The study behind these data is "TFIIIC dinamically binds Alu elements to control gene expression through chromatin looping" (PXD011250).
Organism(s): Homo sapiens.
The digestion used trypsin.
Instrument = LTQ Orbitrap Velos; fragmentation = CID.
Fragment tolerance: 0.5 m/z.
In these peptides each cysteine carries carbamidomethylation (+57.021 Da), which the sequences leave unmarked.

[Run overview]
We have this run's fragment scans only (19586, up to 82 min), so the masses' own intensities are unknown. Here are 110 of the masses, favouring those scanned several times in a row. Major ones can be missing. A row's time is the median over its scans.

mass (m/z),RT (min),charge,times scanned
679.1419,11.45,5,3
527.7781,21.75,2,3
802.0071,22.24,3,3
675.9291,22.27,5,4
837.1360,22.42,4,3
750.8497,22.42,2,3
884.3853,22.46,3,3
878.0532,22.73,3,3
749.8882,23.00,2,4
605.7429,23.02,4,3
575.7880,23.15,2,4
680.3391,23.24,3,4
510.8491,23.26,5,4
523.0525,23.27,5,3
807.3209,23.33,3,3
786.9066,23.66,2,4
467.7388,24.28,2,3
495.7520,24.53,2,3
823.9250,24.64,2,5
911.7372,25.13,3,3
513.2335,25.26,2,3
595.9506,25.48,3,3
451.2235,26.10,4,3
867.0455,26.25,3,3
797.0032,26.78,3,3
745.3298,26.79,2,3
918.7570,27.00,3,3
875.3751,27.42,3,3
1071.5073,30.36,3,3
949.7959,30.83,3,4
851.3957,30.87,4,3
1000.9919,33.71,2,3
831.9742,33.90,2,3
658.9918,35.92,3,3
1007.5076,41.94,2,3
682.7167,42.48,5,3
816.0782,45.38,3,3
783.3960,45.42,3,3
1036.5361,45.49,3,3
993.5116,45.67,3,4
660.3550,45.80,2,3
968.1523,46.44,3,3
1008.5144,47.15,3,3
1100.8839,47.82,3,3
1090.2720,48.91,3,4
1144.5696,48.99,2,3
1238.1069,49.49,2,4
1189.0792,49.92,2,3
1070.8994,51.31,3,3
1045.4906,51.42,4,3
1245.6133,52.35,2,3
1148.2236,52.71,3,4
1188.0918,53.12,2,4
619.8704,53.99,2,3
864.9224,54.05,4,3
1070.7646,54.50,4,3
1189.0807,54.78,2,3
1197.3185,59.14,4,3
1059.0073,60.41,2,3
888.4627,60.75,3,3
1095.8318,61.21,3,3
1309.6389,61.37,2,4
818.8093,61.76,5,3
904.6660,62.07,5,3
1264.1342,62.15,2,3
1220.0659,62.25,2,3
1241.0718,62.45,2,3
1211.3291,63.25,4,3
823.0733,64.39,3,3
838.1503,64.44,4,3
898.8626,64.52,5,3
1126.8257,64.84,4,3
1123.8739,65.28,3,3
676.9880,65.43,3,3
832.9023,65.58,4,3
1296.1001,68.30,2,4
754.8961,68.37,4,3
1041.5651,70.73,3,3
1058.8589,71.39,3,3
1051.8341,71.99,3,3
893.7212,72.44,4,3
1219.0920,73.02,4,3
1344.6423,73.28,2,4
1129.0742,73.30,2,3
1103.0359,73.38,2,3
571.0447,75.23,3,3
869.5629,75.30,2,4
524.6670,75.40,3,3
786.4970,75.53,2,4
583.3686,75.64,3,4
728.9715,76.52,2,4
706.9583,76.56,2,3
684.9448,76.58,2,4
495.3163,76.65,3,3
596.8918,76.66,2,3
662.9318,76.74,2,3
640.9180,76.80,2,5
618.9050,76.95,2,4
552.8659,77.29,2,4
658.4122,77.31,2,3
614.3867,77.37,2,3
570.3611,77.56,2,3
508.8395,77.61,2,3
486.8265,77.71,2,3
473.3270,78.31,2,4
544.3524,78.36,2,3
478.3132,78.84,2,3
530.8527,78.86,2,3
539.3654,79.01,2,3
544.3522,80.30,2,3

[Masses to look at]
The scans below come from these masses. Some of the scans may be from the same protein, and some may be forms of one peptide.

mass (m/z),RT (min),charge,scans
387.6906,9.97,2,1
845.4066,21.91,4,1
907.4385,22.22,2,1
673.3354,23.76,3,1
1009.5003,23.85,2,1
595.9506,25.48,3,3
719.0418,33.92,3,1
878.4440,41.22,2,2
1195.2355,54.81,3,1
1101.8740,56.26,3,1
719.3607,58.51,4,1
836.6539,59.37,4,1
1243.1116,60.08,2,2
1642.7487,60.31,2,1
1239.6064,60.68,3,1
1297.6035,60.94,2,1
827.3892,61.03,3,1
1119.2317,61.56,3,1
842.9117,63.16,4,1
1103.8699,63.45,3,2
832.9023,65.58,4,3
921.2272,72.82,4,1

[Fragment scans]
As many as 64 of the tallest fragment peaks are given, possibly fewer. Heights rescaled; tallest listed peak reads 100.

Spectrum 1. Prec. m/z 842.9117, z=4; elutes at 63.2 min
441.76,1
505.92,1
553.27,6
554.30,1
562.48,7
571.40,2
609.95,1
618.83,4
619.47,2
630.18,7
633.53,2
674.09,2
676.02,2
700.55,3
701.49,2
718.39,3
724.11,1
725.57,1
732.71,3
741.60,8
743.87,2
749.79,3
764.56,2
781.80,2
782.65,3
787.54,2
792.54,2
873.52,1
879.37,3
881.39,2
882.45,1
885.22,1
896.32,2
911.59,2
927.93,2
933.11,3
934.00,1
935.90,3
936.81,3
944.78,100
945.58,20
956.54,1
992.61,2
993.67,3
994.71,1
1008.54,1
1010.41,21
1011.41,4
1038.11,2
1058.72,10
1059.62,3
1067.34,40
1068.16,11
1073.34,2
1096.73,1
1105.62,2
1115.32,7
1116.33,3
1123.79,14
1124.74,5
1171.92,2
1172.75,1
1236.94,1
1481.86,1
Top hit: EQQNAFYEILNMPNLNEEQRN(+0.98)GFIQSLK, moderate; EQQNAFYEILNMPN(+0.98)LNEEQRNGFIQSLK, very weak; EQQNAFYEILNMPNLN(+0.98)EEQRNGFIQSLK, very weak
Localization is not certain.
Protein: Immunoglobulin G-binding protein A (spa, P38507, Staphylococcus aureus), a common contaminant
Matched peaks, taking the likeliest candidate:
| m/z | ion |
|---|---|
| 553.27 | b5-H2O |
| 554.30 | b5-H2O iso1 |
| 630.18 | y16³⁺ |
| 718.39 | b6 |
| 782.65 | y13²⁺ |
| 944.78 | y16²⁺ |
| 1010.41 | b8 |
| 1011.41 | b8 iso1 |
| 1038.11 | y26³⁺ |
| 1067.34 | y18²⁺ |
| 1105.62 | b9-H2O |
| 1123.79 | y19²⁺ |

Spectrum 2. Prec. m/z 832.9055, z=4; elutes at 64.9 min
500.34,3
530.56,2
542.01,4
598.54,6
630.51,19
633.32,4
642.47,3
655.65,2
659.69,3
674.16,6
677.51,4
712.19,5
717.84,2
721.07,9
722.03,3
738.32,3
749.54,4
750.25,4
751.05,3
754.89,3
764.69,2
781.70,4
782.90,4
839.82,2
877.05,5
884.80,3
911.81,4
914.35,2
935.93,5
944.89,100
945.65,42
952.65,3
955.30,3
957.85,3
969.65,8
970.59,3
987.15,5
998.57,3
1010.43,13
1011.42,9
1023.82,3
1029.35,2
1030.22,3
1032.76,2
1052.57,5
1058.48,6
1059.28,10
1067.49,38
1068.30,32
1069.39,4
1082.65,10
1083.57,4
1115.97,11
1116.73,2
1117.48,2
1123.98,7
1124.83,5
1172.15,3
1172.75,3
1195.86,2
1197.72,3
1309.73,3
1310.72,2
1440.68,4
Top hit: unidentified

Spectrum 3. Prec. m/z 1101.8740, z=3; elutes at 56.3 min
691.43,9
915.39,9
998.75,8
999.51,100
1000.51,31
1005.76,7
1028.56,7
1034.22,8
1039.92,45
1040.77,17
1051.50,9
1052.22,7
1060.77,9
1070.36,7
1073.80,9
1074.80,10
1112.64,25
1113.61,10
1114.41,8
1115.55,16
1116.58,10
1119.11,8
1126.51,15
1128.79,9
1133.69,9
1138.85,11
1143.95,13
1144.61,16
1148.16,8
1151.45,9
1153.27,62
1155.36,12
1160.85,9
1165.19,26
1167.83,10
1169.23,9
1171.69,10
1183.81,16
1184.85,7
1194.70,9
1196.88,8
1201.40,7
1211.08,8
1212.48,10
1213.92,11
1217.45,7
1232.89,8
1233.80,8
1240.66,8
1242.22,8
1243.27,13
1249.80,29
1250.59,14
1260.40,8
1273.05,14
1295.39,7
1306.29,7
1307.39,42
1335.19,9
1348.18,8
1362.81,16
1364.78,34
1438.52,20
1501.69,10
Top hit: ADNKFN(+0.98)KEQQNAFYEILHLPNLNEEQR, moderate; ADN(+0.98)KFNKEQQNAFYEILHLPNLNEEQR, very weak; ADNKFNKEQQN(+0.98)AFYEILHLPNLNEEQR, very weak
Localization is not certain.
Protein: Immunoglobulin G-binding protein A (spa, P38507, Staphylococcus aureus), a common contaminant, if the peptide is right
Matched peaks, taking the likeliest candidate:
| m/z | ion |
|---|---|
| 691.43 | b6 |
| 915.39 | b23³⁺ or b15²⁺ |
| 999.51 | y8 |
| 1000.51 | y8 iso1 |
| 1039.92 | y25³⁺ |
| 1112.64 | y9 |
| 1113.61 | y9 iso1 |
| 1153.27 | b19²⁺ |
| 1243.27 | y20²⁺ |
| 1249.80 | y10 or b21-H2O²⁺ |
| 1306.29 | b22-H2O²⁺ |
| 1307.39 | y21²⁺ |
| 1362.81 | y11 |
| 1364.78 | y22²⁺ |
| 1438.52 | y23²⁺ |

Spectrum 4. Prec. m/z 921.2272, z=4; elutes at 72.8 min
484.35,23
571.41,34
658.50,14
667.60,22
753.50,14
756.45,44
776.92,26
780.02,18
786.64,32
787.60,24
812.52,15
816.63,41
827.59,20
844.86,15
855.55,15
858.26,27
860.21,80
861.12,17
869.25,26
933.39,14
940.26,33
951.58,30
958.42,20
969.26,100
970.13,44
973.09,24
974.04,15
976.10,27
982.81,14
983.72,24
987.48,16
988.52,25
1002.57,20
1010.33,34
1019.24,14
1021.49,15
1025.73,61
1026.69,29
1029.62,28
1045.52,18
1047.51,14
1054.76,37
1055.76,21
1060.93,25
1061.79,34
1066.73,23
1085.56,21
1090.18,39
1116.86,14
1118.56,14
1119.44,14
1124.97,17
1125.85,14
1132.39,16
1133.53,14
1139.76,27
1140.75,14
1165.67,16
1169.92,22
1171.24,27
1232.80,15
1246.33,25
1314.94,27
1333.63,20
Top hit: AQAALQAVNSVQSGNLALAASAAAVDAGMAMAGQSPVLR at M+1, strong
Protein: Polypyrimidine tract-binding protein 1 (PTBP1, P26599)
Matched peaks:
| m/z | ion |
|---|---|
| 484.35 | y4 |
| 571.41 | y5 |
| 753.50 | b8 |
| 756.45 | y7 |
| 827.59 | y8 |
| 940.26 | b20²⁺ |
| 958.42 | y9 |
| 973.09 | y21²⁺ |
| 983.72 | b21²⁺ |
| 1010.33 | b22-H2O²⁺ |
| 1019.24 | b22²⁺ |
| 1029.62 | y10 or y22²⁺ |
| 1054.76 | b23²⁺ |
| 1090.18 | b24²⁺ |
| 1139.76 | b25²⁺ |
| 1232.80 | b27²⁺ |
| 1314.94 | y28²⁺ |

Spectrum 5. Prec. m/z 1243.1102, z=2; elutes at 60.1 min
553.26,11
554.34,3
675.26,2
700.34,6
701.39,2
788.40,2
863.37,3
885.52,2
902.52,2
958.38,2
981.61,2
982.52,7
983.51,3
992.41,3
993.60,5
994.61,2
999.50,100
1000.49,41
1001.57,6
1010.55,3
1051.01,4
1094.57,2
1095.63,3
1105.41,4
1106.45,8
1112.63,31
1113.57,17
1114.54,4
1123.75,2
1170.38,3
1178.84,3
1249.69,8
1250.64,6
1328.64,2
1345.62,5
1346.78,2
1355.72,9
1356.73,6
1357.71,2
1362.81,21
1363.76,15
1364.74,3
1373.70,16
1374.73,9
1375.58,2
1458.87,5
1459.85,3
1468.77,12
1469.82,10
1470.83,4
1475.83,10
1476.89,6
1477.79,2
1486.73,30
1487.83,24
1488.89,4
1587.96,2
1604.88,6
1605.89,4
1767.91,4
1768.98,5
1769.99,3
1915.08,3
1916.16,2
Top hit: EQQNAFYEILHLPNLNEEQR, very strong
Protein: Immunoglobulin G-binding protein A (spa, P38507, Staphylococcus aureus), a common contaminant
Matched peaks:
| m/z | ion |
|---|---|
| 553.26 | b5-H2O |
| 675.26 | y5 |
| 700.34 | b6-H2O |
| 788.40 | y6 |
| 863.37 | b7-H2O |
| 885.52 | y7-NH3 |
| 902.52 | y7 |
| 981.61 | y8-H2O |
| 992.41 | b8-H2O |
| 999.50 | y8 |
| 1000.49 | y8 iso1 |
| 1010.55 | b8 |
| 1094.57 | y9-H2O |
| 1106.45 | b9-NH3 |
| 1112.63 | y9 |
| 1113.57 | y9 iso1 |
| 1178.84 | y19²⁺ |
| 1249.69 | y10 |
| 1250.64 | y10 iso1 |
| 1355.72 | b11-H2O |
| 1362.81 | y11 |
| 1363.76 | y11 iso1 |
| 1373.70 | b11 |
| 1374.73 | b11 iso1 |
| 1468.77 | b12-H2O |
| 1469.82 | b12-H2O iso1 |
| 1475.83 | y12 |
| 1476.89 | y12 iso1 |
| 1486.73 | b12 |
| 1487.83 | b12 iso1 |
| 1604.88 | y13 |
| 1605.89 | y13 iso1 |
| 1767.91 | y14 |
| 1768.98 | y14 iso1 |
| 1915.08 | y15 |
| 1916.16 | y15 iso1 |

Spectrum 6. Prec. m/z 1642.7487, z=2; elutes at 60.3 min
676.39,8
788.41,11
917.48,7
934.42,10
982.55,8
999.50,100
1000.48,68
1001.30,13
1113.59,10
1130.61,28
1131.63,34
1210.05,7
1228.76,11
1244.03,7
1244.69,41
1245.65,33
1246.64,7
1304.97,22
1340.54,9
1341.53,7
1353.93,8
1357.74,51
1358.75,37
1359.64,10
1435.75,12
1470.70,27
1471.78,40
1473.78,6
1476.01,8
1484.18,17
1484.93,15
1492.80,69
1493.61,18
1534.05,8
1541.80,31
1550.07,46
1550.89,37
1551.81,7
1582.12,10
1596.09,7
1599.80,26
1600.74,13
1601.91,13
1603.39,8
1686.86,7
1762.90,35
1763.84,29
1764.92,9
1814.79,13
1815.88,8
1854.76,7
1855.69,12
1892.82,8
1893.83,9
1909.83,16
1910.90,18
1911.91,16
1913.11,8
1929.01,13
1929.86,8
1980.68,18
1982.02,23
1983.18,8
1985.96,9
Top hit: ADNNFN(+0.98)KEQQNAFYEILNMPNLNEEQR, very weak; ADNNFNKEQQNAFYEILNMPN(+0.98)LNEEQR, very weak; ADNNFNKEQQN(+0.98)AFYEILNMPNLNEEQR, very weak; ADNNFNKEQQNAFYEILN(+0.98)MPNLNEEQR, very weak
Localization is not certain.
Protein: Immunoglobulin G-binding protein A (spa, P38507, Staphylococcus aureus), a common contaminant, if the peptide is right
Matched peaks, taking the likeliest candidate:
| m/z | ion |
|---|---|
| 788.41 | y6 or b7-NH3 |
| 917.48 | b8-NH3 |
| 934.42 | b8 |
| 999.50 | y8 |
| 1000.48 | y8 iso1 |
| 1113.59 | y9-NH3 |
| 1130.61 | y9 |
| 1244.69 | y10 |
| 1245.65 | y10 iso1 |
| 1340.54 | y11-NH3 |
| 1341.53 | y11-NH3 iso1 |
| 1357.74 | y11 |
| 1358.75 | y11 iso1 |
| 1435.75 | y23²⁺ |
| 1470.70 | y12 |
| 1492.80 | y24²⁺ |
| 1550.07 | y25²⁺ |
| 1599.80 | y13 |
| 1600.74 | y13 iso1 |
| 1762.90 | y14 |
| 1763.84 | y14 iso1 |
| 1814.79 | b15 |
| 1815.88 | b15 iso1 |
| 1909.83 | y15 or b16-H2O |

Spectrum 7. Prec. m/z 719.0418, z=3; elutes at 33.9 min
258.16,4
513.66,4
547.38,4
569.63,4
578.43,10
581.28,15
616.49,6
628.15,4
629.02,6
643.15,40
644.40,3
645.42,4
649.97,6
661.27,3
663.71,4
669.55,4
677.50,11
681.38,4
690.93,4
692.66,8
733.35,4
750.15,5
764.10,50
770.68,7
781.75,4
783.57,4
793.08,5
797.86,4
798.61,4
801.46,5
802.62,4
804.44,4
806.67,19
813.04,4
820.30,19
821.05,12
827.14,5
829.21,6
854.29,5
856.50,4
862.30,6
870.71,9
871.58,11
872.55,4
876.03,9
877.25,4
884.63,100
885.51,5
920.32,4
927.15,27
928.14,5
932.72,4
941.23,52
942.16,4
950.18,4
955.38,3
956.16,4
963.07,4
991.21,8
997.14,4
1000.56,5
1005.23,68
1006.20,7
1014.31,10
Top hit: VEADRGRELEEQNLQLQK, very strong
Protein: Cingulin (CGN, Q9P2M7)
Matched peaks:
| m/z | ion |
|---|---|
| 578.43 | b10²⁺ |
| 581.28 | y14³⁺ |
| 643.15 | b11²⁺ or y16³⁺ |
| 677.50 | y11-H2O²⁺ |
| 764.10 | b13²⁺ |
| 793.08 | y13²⁺ |
| 820.30 | b14²⁺ |
| 871.58 | y7 |
| 872.55 | y7 iso1 |
| 884.63 | b15²⁺ |
| 941.23 | b16²⁺ |
| 1000.56 | y8 |
| 1005.23 | b17²⁺ |

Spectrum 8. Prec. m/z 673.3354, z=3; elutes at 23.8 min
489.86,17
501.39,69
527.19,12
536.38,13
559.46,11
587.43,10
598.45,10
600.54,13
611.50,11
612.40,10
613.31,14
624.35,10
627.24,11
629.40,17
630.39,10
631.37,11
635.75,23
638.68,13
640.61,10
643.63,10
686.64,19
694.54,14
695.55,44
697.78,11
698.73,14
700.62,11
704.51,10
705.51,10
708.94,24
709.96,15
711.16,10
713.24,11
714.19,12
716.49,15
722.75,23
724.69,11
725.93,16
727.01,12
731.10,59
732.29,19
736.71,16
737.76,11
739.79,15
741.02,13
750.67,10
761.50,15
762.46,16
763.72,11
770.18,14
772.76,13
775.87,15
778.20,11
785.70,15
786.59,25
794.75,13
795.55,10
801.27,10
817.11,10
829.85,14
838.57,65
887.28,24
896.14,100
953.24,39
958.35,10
Top hit: LNDSQAPKADAQQN(+0.98)KFNK, weak; LNDSQAPKADAQ(+0.98)QNKFNK, very weak; LNDSQAPKADAQQNKFN(+0.98)K, very weak; LNDSQAPKADAQQ(+0.98)NKFNK, very weak
Localization is not certain.
Protein: Immunoglobulin G-binding protein A (spa, P38507, Staphylococcus aureus), a common contaminant
Matched peaks, taking the likeliest candidate:
| m/z | ion |
|---|---|
| 536.38 | y4 |
| 629.40 | b6 |
| 695.55 | y12²⁺ |
| 731.10 | y13²⁺ |
| 838.57 | y15²⁺ |
| 896.14 | y16²⁺ |
| 953.24 | y17²⁺ |

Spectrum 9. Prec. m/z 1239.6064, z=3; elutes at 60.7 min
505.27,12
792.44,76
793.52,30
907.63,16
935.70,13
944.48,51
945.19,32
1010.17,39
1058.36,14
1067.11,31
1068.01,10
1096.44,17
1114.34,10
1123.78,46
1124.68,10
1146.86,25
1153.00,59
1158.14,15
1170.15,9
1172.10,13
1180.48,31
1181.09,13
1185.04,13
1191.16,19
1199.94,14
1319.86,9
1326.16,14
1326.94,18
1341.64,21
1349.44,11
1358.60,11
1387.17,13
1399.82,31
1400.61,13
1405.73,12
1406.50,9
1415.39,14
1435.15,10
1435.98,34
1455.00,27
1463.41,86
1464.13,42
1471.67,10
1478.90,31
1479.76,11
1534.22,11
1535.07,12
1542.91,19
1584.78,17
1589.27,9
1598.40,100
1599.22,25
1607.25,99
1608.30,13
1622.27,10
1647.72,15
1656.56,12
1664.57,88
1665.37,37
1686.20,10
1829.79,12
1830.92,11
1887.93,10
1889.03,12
Top hit: FNKDQQSAFYEILNMPNLNEEQRN(+0.98)GFIQSLK, strong
Protein: Immunoglobulin G-binding protein A (spa, P38507, Staphylococcus aureus), a common contaminant
Matched peaks:
| m/z | ion |
|---|---|
| 505.27 | b4 |
| 792.44 | y7 |
| 793.52 | y7 iso1 |
| 907.63 | y8 |
| 935.70 | y16-H2O²⁺ |
| 944.48 | y16²⁺ |
| 1010.17 | y17²⁺ |
| 1067.11 | y18²⁺ |
| 1123.78 | y19²⁺ |
| 1153.00 | y29³⁺ |
| 1180.48 | y20²⁺ |
| 1326.16 | y22²⁺ |
| 1341.64 | b11-NH3 |
| 1358.60 | b11 |
| 1399.82 | y23²⁺ |
| 1405.73 | b23²⁺ |
| 1435.15 | y24²⁺ |
| 1463.41 | b24²⁺ |
| 1471.67 | b12 |
| 1478.90 | y25²⁺ |
| 1542.91 | y26²⁺ |
| 1584.78 | b13 |
| 1607.25 | y27²⁺ |
| 1664.57 | y28²⁺ |
| 1686.20 | b28²⁺ |
| 1829.79 | b15 |
| 1830.92 | b15 iso1 |
| 1887.93 | y16 |
| 1889.03 | y16 iso1 |

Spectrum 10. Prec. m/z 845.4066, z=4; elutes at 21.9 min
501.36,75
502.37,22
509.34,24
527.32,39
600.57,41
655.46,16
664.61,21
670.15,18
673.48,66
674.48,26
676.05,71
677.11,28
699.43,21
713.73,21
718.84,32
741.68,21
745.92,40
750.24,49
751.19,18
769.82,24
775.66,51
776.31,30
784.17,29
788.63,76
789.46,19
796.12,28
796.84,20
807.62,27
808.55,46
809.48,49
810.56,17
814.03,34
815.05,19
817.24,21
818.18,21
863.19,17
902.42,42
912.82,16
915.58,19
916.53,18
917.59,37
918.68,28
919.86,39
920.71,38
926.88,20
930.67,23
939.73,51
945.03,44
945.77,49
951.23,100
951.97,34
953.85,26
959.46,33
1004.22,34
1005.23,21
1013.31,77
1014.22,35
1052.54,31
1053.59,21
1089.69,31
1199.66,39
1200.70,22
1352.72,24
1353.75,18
Top hit: FWKGSNVLLFFCDVDIYFTSEFLNTCR, very weak
Protein: Chondroitin sulfate N-acetylgalactosaminyltransferase 1 (CSGALNACT1, Q8TDX6), if the peptide is right
Matched peaks: none made

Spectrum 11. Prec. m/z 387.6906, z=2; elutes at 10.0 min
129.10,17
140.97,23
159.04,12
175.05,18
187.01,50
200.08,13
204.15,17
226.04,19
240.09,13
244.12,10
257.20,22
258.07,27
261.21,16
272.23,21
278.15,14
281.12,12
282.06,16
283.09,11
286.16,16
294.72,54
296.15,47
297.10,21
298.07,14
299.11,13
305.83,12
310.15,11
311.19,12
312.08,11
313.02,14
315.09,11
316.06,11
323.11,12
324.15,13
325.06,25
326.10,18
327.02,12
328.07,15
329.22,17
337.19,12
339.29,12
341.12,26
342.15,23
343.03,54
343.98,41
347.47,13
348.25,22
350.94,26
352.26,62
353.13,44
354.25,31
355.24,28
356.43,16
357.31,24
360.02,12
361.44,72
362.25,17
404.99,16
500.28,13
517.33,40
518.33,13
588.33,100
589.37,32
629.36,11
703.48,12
Top hit: ADAQQNK, moderate
Protein: Immunoglobulin G-binding protein A (spa, P38507, Staphylococcus aureus), a common contaminant, if the peptide is right
Matched peaks:
| m/z | ion |
|---|---|
| 129.10 | y1-H2O |
| 159.04 | a2 |
| 187.01 | b2 |
| 240.09 | b3-H2O |
| 258.07 | b3 |
| 261.21 | y2 |
| 294.72 | y5²⁺ |
| 352.26 | y6²⁺ |
| 517.33 | y4 |
| 518.33 | y4 iso1 |
| 588.33 | y5 |
| 589.37 | y5 iso1 |
| 703.48 | y6 |

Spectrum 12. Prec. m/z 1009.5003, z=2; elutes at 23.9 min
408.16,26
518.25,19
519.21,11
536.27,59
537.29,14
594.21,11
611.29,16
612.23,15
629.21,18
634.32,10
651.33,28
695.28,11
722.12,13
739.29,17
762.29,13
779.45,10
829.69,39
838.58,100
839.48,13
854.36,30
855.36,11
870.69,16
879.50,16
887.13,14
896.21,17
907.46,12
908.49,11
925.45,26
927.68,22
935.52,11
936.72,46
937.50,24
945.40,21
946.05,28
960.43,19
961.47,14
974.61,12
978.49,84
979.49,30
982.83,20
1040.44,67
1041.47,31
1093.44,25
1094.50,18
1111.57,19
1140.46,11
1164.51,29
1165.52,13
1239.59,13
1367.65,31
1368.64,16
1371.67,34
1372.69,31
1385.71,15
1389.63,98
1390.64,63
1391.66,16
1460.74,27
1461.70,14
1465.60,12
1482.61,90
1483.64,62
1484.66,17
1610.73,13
Top hit: LNDSQAPKADAQQN(+0.98)KFNK, very strong
Protein: Immunoglobulin G-binding protein A (spa, P38507, Staphylococcus aureus), a common contaminant
Matched peaks:
| m/z | ion |
|---|---|
| 408.16 | y3 |
| 518.25 | y4-H2O |
| 536.27 | y4 |
| 537.29 | y4 iso1 |
| 611.29 | b6-H2O |
| 629.21 | b6 |
| 634.32 | y5-NH3 |
| 651.33 | y5 |
| 695.28 | y12²⁺ |
| 762.29 | y6-NH3 |
| 779.45 | y6 |
| 838.58 | y15²⁺ |
| 854.36 | b8 |
| 855.36 | b8 iso1 |
| 879.50 | b16²⁺ |
| 907.46 | y7 |
| 925.45 | b9 |
| 960.43 | y8-H2O |
| 978.49 | y8 |
| 979.49 | y8 iso1 |
| 1040.44 | b10 |
| 1041.47 | b10 iso1 |
| 1093.44 | y9 |
| 1111.57 | b11 |
| 1164.51 | y10 |
| 1165.52 | y10 iso1 |
| 1239.59 | b12 |
| 1367.65 | b13 |
| 1368.64 | b13 iso1 |
| 1389.63 | y12 |
| 1390.64 | y12 iso1 |
| 1460.74 | y13 |
| 1461.70 | y13 iso1 |
| 1465.60 | b14-NH3 |
| 1482.61 | b14 |
| 1483.64 | b14 iso1 |
| 1610.73 | b15 |

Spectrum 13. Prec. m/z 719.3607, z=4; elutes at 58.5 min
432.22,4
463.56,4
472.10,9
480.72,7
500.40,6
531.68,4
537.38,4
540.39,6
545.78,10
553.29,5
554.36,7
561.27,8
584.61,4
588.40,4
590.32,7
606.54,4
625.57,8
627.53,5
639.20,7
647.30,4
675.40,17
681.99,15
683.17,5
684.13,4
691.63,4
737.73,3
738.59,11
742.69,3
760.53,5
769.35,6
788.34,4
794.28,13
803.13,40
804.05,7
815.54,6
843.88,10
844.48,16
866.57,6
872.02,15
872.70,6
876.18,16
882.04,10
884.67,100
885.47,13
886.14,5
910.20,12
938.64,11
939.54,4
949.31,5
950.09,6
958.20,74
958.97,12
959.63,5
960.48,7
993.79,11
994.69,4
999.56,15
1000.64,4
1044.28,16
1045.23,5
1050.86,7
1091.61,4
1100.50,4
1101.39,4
Relative to scan 5, the neutral mass is about 389.21 Da heavier. Shared peaks include scan 5's y5, y6 and y8.
Top hit: FNKEQQNAFYEILHLPNLNEEQR, very strong
Protein: Immunoglobulin G-binding protein A (spa, P38507, Staphylococcus aureus), a common contaminant
Matched peaks:
| m/z | ion |
|---|---|
| 432.22 | y3 |
| 561.27 | y4 |
| 647.30 | b5 |
| 675.40 | y5 |
| 681.99 | y11²⁺ |
| 738.59 | y12²⁺ |
| 788.34 | y6 |
| 803.13 | y13²⁺ |
| 872.02 | y21³⁺ |
| 882.04 | b14²⁺ |
| 884.67 | y14²⁺ |
| 910.20 | y22³⁺ |
| 938.64 | b15²⁺ |
| 958.20 | y15²⁺ |
| 960.48 | b8 |
| 993.79 | y16²⁺ |
| 999.56 | y8 |
| 1000.64 | y8 iso1 |
| 1044.28 | b17²⁺ |

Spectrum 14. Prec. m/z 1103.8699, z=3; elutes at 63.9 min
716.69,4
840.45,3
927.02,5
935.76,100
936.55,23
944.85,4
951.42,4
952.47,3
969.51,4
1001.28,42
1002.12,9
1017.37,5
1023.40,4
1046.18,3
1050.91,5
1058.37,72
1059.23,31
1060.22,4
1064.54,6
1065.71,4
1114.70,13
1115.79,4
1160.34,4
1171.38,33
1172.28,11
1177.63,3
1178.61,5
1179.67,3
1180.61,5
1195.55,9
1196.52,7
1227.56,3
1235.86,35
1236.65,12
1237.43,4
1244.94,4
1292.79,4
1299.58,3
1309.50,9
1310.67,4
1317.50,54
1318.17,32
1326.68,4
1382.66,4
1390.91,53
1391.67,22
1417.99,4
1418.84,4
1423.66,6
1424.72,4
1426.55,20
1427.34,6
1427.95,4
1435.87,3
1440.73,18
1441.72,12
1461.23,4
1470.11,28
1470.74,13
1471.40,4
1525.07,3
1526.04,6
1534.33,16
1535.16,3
Top hit: DQQSAFYEILNMPNLNEEQRN(-17.03)GFIQSLK, very weak; DQQSAFYEILNMPN(-17.03)LNEEQRNGFIQSLK, very weak; DQQSAFYEILNMPNLN(-17.03)EEQRNGFIQSLK, very weak; DQQSAFYEILNMPNLNEEQ(-17.03)RNGFIQSLK, very weak
Localization is not certain.
Protein: Immunoglobulin G-binding protein A (spa, P38507, Staphylococcus aureus), a common contaminant, if the peptide is right
Matched peaks, taking the likeliest candidate:
| m/z | ion |
|---|---|
| 840.45 | b7 |
| 935.76 | y16²⁺ |
| 969.51 | b8 |
| 1001.28 | y17²⁺ |
| 1058.37 | y18²⁺ |
| 1064.54 | b9-H2O |
| 1065.71 | b9-H2O iso1 |
| 1114.70 | y19²⁺ |
| 1171.38 | y20²⁺ |
| 1177.63 | b10-H2O |
| 1178.61 | b10-NH3 |
| 1179.67 | b10-NH3 iso1 |
| 1195.55 | b10 |
| 1196.52 | b10 iso1 |
| 1235.86 | y21²⁺ |
| 1309.50 | b11 |
| 1310.67 | b11 iso1 |
| 1317.50 | y22²⁺ |
| 1390.91 | y23²⁺ |
| 1423.66 | b12-NH3 |
| 1424.72 | b12-NH3 iso1 |
| 1426.55 | y24²⁺ |
| 1440.73 | b12 |
| 1441.72 | b12 iso1 |
| 1470.11 | y25²⁺ |

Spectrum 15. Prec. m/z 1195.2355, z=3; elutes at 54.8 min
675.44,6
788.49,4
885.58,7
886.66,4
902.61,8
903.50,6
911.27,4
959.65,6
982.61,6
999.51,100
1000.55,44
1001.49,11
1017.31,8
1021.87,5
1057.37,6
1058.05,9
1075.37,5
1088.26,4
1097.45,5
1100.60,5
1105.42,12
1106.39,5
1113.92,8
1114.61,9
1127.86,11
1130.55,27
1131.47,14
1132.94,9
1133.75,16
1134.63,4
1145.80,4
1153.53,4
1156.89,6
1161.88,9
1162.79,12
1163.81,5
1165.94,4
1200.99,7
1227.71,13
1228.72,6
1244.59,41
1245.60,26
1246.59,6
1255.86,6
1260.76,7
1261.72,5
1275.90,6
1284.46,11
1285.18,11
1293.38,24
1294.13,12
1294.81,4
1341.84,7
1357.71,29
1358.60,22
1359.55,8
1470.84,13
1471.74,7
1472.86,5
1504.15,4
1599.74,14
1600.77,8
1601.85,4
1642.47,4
Top hit: ADAQQNKFNKDQQSAFYEILNMPNLNEEQR, strong
Protein: Immunoglobulin G-binding protein A (spa, P38507, Staphylococcus aureus), a common contaminant
Matched peaks:
| m/z | ion |
|---|---|
| 675.44 | y5 |
| 788.49 | y6 |
| 902.61 | b16-H2O²⁺ or y7 |
| 999.51 | y8 |
| 1000.55 | y8 iso1 |
| 1113.92 | b19²⁺ |
| 1130.55 | y9 |
| 1131.47 | y9 iso1 |
| 1162.79 | y19²⁺ |
| 1227.71 | b21²⁺ |
| 1244.59 | y10 |
| 1245.60 | y10 iso1 |
| 1260.76 | b11 |
| 1261.72 | b11 iso1 |
| 1284.46 | y21²⁺ or b22-H2O²⁺ |
| 1293.38 | b22²⁺ |
| 1357.71 | y11 |
| 1358.60 | y11 iso1 |
| 1470.84 | y12 |
| 1471.74 | y12 iso1 |
| 1599.74 | y13 or y26²⁺ |

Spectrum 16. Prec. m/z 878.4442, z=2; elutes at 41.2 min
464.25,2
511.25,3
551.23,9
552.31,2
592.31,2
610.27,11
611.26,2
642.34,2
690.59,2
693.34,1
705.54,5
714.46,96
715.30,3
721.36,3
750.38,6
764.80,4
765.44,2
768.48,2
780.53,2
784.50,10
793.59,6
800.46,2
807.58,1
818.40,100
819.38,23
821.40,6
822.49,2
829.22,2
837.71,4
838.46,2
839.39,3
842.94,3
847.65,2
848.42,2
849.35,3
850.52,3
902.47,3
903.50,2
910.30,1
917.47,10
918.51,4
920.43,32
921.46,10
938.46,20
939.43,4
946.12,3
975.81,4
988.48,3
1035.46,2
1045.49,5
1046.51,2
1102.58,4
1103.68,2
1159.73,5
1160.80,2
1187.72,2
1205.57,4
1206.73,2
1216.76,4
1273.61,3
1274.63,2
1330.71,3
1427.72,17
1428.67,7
Top hit: AVGTPGGGGGGAVPGISAMSR, very strong
Protein: Protein PRRC2A (PRRC2A, P48634)
Matched peaks:
| m/z | ion |
|---|---|
| 464.25 | y4 |
| 551.23 | y5 |
| 552.31 | y5 iso1 |
| 693.34 | b10-H2O |
| 714.46 | y17²⁺ |
| 721.36 | y7 |
| 750.38 | b11-H2O |
| 768.48 | b11 |
| 784.50 | y19-H2O²⁺ |
| 818.40 | y8 |
| 819.38 | y8 iso1 |
| 821.40 | b12-H2O |
| 822.49 | b12-H2O iso1 |
| 839.39 | b12 |
| 842.94 | y20²⁺ |
| 917.47 | y9 |
| 918.51 | y9 iso1 |
| 920.43 | b13-H2O |
| 921.46 | b13-H2O iso1 |
| 938.46 | b13 |
| 939.43 | b13 iso1 |
| 988.48 | y10 |
| 1035.46 | b14 |
| 1045.49 | y11 |
| 1046.51 | y11 iso1 |
| 1102.58 | y12 |
| 1103.68 | y12 iso1 |
| 1187.72 | b16-H2O |
| 1205.57 | b16 |
| 1206.73 | b16 iso1 |
| 1273.61 | y15 |
| 1330.71 | y16 |
| 1427.72 | y17 |
| 1428.67 | y17 iso1 |

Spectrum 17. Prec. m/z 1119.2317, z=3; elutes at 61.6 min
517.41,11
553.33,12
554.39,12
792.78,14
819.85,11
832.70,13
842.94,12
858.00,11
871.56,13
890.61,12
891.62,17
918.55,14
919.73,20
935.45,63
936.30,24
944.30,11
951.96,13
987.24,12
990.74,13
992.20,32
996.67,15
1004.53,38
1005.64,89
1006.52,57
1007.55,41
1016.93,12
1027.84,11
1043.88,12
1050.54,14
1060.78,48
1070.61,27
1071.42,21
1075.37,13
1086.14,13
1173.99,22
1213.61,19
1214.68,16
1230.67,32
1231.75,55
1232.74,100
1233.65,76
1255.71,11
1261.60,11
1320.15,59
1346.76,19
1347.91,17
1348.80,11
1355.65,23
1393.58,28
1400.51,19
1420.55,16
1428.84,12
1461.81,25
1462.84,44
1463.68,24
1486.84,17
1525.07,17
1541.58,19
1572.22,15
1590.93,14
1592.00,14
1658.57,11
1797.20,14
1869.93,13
Top hit: EQQNAFYEILHLPNLNEEQRN(-17.03)GFIQSLK, very weak; EQQNAFYEILHLPNLNEEQ(-17.03)RNGFIQSLK, very weak
Localization is not certain.
Protein: Immunoglobulin G-binding protein A (spa, P38507, Staphylococcus aureus), a common contaminant, if the peptide is right
Matched peaks, taking the likeliest candidate:
| m/z | ion |
|---|---|
| 553.33 | b5-H2O |
| 871.56 | y8-H2O |
| 935.45 | y16²⁺ |
| 992.20 | y17²⁺ |
| 1027.84 | b17²⁺ or y26-H2O³⁺ |
| 1060.78 | y18²⁺ |
| 1173.99 | y20²⁺ |
| 1320.15 | y22²⁺ |
| 1355.65 | b11-H2O |
| 1393.58 | y23²⁺ |
| 1428.84 | y24²⁺ |
| 1486.84 | b12 |
| 1869.93 | y16 |

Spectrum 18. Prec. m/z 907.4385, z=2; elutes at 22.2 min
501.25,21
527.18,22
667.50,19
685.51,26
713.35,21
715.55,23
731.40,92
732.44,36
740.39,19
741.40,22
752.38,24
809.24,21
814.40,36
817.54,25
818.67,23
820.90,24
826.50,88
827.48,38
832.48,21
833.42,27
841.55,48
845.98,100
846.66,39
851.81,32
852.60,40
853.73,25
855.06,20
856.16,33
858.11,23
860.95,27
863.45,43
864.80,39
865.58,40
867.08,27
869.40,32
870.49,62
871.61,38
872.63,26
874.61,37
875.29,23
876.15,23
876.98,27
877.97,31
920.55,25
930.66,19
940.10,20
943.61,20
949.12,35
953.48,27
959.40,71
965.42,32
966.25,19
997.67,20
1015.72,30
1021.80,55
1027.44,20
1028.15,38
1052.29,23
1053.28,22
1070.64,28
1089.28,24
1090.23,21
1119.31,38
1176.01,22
Top hit: no reliable match

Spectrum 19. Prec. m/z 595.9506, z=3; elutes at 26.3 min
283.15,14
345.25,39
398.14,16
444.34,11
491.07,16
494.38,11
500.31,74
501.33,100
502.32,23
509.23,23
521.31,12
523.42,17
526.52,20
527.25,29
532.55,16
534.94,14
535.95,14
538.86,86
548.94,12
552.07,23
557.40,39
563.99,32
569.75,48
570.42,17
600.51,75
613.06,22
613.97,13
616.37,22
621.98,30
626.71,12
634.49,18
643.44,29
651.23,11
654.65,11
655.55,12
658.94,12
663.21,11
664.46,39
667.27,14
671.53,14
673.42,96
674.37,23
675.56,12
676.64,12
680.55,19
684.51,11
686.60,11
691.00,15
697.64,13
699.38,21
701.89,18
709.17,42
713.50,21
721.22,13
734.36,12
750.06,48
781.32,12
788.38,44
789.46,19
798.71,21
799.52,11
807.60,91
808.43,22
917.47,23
Top hit: no peptide assigned

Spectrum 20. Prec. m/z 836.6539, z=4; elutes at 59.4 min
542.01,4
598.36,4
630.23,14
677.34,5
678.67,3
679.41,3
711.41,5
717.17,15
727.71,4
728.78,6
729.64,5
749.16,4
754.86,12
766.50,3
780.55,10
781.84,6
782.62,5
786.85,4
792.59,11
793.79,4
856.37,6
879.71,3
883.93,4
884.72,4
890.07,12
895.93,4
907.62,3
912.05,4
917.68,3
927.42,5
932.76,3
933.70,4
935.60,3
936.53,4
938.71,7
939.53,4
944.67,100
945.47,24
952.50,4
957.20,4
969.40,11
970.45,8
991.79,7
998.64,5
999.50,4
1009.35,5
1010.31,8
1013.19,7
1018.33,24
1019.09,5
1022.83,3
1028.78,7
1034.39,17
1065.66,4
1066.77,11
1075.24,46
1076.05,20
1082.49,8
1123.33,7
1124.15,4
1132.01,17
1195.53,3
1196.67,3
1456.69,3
Relative to scan 9, the neutral mass is about 373.21 Da lighter. Recurring here: that scan's y8 and y16²⁺. Moved by the same mass: that scan's b15 to 1456.69 (b12 here).
Top hit: DQQSAFYEILNM(+15.99)PNLNEEQRN(+0.98)GFIQSLK, moderate; DQQSAFYEILNM(+15.99)PN(+0.98)LNEEQRNGFIQSLK, very weak
Localization is not certain.
Protein: Immunoglobulin G-binding protein A (spa, P38507, Staphylococcus aureus), a common contaminant, if the peptide is right
Matched peaks, taking the likeliest candidate:
| m/z | ion |
|---|---|
| 630.23 | y16³⁺ |
| 677.34 | b6 |
| 717.17 | y18³⁺ |
| 754.86 | y19³⁺ |
| 792.59 | y7 or y20³⁺ |
| 890.07 | y22³⁺ |
| 895.93 | y15²⁺ |
| 907.62 | y8 |
| 944.67 | y16²⁺ |
| 969.40 | b8 |
| 970.45 | b8 iso1 |
| 1018.33 | y17²⁺ |
| 1034.39 | y26³⁺ |
| 1075.24 | y18²⁺ |
| 1082.49 | b9 |
| 1132.01 | y19²⁺ or b19-H2O²⁺ |
| 1195.53 | b10 |
| 1456.69 | b12 |

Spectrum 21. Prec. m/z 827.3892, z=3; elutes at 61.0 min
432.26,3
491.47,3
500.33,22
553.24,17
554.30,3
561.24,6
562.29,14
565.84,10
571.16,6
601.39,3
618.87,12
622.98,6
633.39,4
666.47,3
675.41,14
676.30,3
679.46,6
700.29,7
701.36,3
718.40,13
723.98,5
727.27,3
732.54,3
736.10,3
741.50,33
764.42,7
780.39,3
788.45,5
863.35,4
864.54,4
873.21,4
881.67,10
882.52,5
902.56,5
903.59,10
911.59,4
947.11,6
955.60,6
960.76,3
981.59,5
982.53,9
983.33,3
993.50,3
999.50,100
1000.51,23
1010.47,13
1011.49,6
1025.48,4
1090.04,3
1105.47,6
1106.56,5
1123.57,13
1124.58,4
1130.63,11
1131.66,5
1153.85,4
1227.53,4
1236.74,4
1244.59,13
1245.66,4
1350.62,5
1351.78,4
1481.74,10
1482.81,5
Top hit: EQQNAFYEILNMPNLNEEQR, very strong
Protein: Immunoglobulin G-binding protein A (spa, P38507, Staphylococcus aureus), a common contaminant
Matched peaks:
| m/z | ion |
|---|---|
| 432.26 | y3 |
| 500.33 | b4 or y8²⁺ |
| 553.24 | b5-H2O |
| 561.24 | y4 |
| 562.29 | b9²⁺ |
| 565.84 | y9²⁺ |
| 618.87 | b10²⁺ |
| 622.98 | y10²⁺ |
| 675.41 | y5 |
| 676.30 | y5 iso1 |
| 679.46 | y11²⁺ |
| 718.40 | b6 |
| 736.10 | y12²⁺ |
| 741.50 | b12²⁺ |
| 788.45 | y6 |
| 902.56 | y7 |
| 903.59 | b15²⁺ |
| 955.60 | y15²⁺ |
| 981.59 | y8-H2O |
| 993.50 | b8-NH3 |
| 999.50 | y8 |
| 1000.51 | y8 iso1 |
| 1010.47 | b8 |
| 1011.49 | b8 iso1 |
| 1123.57 | b9 |
| 1124.58 | b9 iso1 |
| 1130.63 | y9 |
| 1131.66 | y9 iso1 |
| 1236.74 | b10 |
| 1244.59 | y10 |
| 1245.66 | y10 iso1 |
| 1350.62 | b11 |
| 1351.78 | b11 iso1 |
| 1481.74 | b12 |
| 1482.81 | b12 iso1 |

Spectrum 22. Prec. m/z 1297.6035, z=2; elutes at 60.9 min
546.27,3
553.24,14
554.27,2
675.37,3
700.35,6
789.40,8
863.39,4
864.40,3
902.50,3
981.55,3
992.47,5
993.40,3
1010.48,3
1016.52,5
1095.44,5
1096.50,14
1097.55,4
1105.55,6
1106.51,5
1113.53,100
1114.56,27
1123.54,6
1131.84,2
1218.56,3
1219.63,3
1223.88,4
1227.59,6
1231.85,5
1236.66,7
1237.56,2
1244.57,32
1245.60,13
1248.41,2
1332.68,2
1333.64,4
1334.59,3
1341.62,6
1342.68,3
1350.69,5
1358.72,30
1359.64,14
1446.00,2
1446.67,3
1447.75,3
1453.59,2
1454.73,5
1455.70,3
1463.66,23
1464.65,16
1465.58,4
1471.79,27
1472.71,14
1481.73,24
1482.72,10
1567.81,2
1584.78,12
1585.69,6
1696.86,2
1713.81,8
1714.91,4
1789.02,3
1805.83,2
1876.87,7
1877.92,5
Compared with scan 21, the neutral mass is about 114.05 Da heavier. Recurring here: scan 21's b8, b9, b10, b11 and b12. Shifted by that mass: that scan's y3 to 546.27 (y4 here), y4 to 675.37 (y5 here), y5 to 789.40 (y6 here), y6 to 902.50 (y7 here), y7 to 1016.52 (y8 here).
Top hit: EQQNAFYEILNMPNLNEEQRN, very strong
Protein: Immunoglobulin G-binding protein A (spa, P38507, Staphylococcus aureus), a common contaminant
Matched peaks:
| m/z | ion |
|---|---|
| 546.27 | y4 |
| 553.24 | b5-H2O |
| 675.37 | y5 |
| 700.35 | b6-H2O |
| 789.40 | y6 |
| 863.39 | b7-H2O |
| 902.50 | y7 |
| 992.47 | b8-H2O |
| 1010.48 | b8 |
| 1016.52 | y8 |
| 1096.50 | y9-NH3 |
| 1097.55 | y9-NH3 iso1 |
| 1105.55 | b9-H2O |
| 1113.53 | y9 |
| 1114.56 | y9 iso1 |
| 1123.54 | b9 |
| 1218.56 | b10-H2O |
| 1219.63 | b10-NH3 |
| 1227.59 | y10-NH3 |
| 1236.66 | b10 |
| 1237.56 | b10 iso1 |
| 1244.57 | y10 |
| 1245.60 | y10 iso1 |
| 1332.68 | b11-H2O |
| 1333.64 | b11-NH3 |
| 1334.59 | b11-NH3 iso1 |
| 1341.62 | y11-NH3 |
| 1342.68 | y11-NH3 iso1 |
| 1350.69 | b11 |
| 1358.72 | y11 |
| 1359.64 | y11 iso1 |
| 1454.73 | y12-NH3 |
| 1455.70 | y12-NH3 iso1 |
| 1463.66 | b12-H2O |
| 1471.79 | y12 |
| 1472.71 | y12 iso1 |
| 1481.73 | b12 |
| 1482.72 | b12 iso1 |
| 1567.81 | y13-NH3 |
| 1584.78 | y13 |
| 1585.69 | y13 iso1 |
| 1696.86 | y14-NH3 |
| 1713.81 | y14 |
| 1714.91 | y14 iso1 |
| 1805.83 | b15 |
| 1876.87 | y15 |
| 1877.92 | y15 iso1 |

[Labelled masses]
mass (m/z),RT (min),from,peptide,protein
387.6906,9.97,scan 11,ADAQQNK (uncertain),"spa of Staphylococcus aureus, a contaminant, if the peptide is right"
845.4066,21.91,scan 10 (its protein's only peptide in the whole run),FWKGSNVLLFFCDVDIYFTSEFLNTCR (only a guess),"CSGALNACT1, if the peptide is right (rests on one peptide)"
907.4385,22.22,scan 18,unknown,-
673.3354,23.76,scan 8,LNDSQAPKADAQQN(+0.98)KFNK (site uncertain),"spa of Staphylococcus aureus, a contaminant"
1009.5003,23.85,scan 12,LNDSQAPKADAQQN(+0.98)KFNK,"spa of Staphylococcus aureus, a contaminant"
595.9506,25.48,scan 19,unknown,-
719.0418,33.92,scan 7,VEADRGRELEEQNLQLQK,CGN
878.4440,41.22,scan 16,AVGTPGGGGGGAVPGISAMSR,PRRC2A
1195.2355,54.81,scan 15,ADAQQNKFNKDQQSAFYEILNMPNLNEEQR,"spa of Staphylococcus aureus, a contaminant"
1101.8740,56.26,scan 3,ADNKFN(+0.98)KEQQNAFYEILHLPNLNEEQR (uncertain),"spa of Staphylococcus aureus, a contaminant, if the peptide is right"
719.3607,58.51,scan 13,FNKEQQNAFYEILHLPNLNEEQR,"spa of Staphylococcus aureus, a contaminant"
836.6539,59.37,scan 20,DQQSAFYEILNM(+15.99)PNLNEEQRN(+0.98)GFIQSLK (uncertain),"spa of Staphylococcus aureus, a contaminant, if the peptide is right"
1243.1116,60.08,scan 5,EQQNAFYEILHLPNLNEEQR,"spa of Staphylococcus aureus, a contaminant"
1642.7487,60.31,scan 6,ADNNFN(+0.98)KEQQNAFYEILNMPNLNEEQR (only a guess),"spa of Staphylococcus aureus, a contaminant, if the peptide is right"
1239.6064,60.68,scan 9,FNKDQQSAFYEILNMPNLNEEQRN(+0.98)GFIQSLK,"spa of Staphylococcus aureus, a contaminant"
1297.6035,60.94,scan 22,EQQNAFYEILNMPNLNEEQRN,"spa of Staphylococcus aureus, a contaminant"
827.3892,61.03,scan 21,EQQNAFYEILNMPNLNEEQR,"spa of Staphylococcus aureus, a contaminant"
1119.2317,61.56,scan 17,EQQNAFYEILHLPNLNEEQRN(-17.03)GFIQSLK (only a guess),"spa of Staphylococcus aureus, a contaminant, if the peptide is right"
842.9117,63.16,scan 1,EQQNAFYEILNMPNLNEEQRN(+0.98)GFIQSLK (site uncertain),"spa of Staphylococcus aureus, a contaminant"
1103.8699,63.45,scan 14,DQQSAFYEILNMPNLNEEQRN(-17.03)GFIQSLK (only a guess),"spa of Staphylococcus aureus, a contaminant, if the peptide is right"
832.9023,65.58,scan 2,unknown,-
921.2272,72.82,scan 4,AQAALQAVNSVQSGNLALAASAAAVDAGMAMAGQSPVLR at M+1,PTBP1

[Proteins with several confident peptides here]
- Scans 1, 5, 8, 9, 12, 13, 15, 21 and 22: 8 peptides of Immunoglobulin G-binding protein A (spa, P38507, Staphylococcus aureus), a common contaminant. These scans cover residues 85-130, 161-188 and 216-238 of its 508 residues. Scans 3, 6, 11, 14, 17 and 20 may belong here too.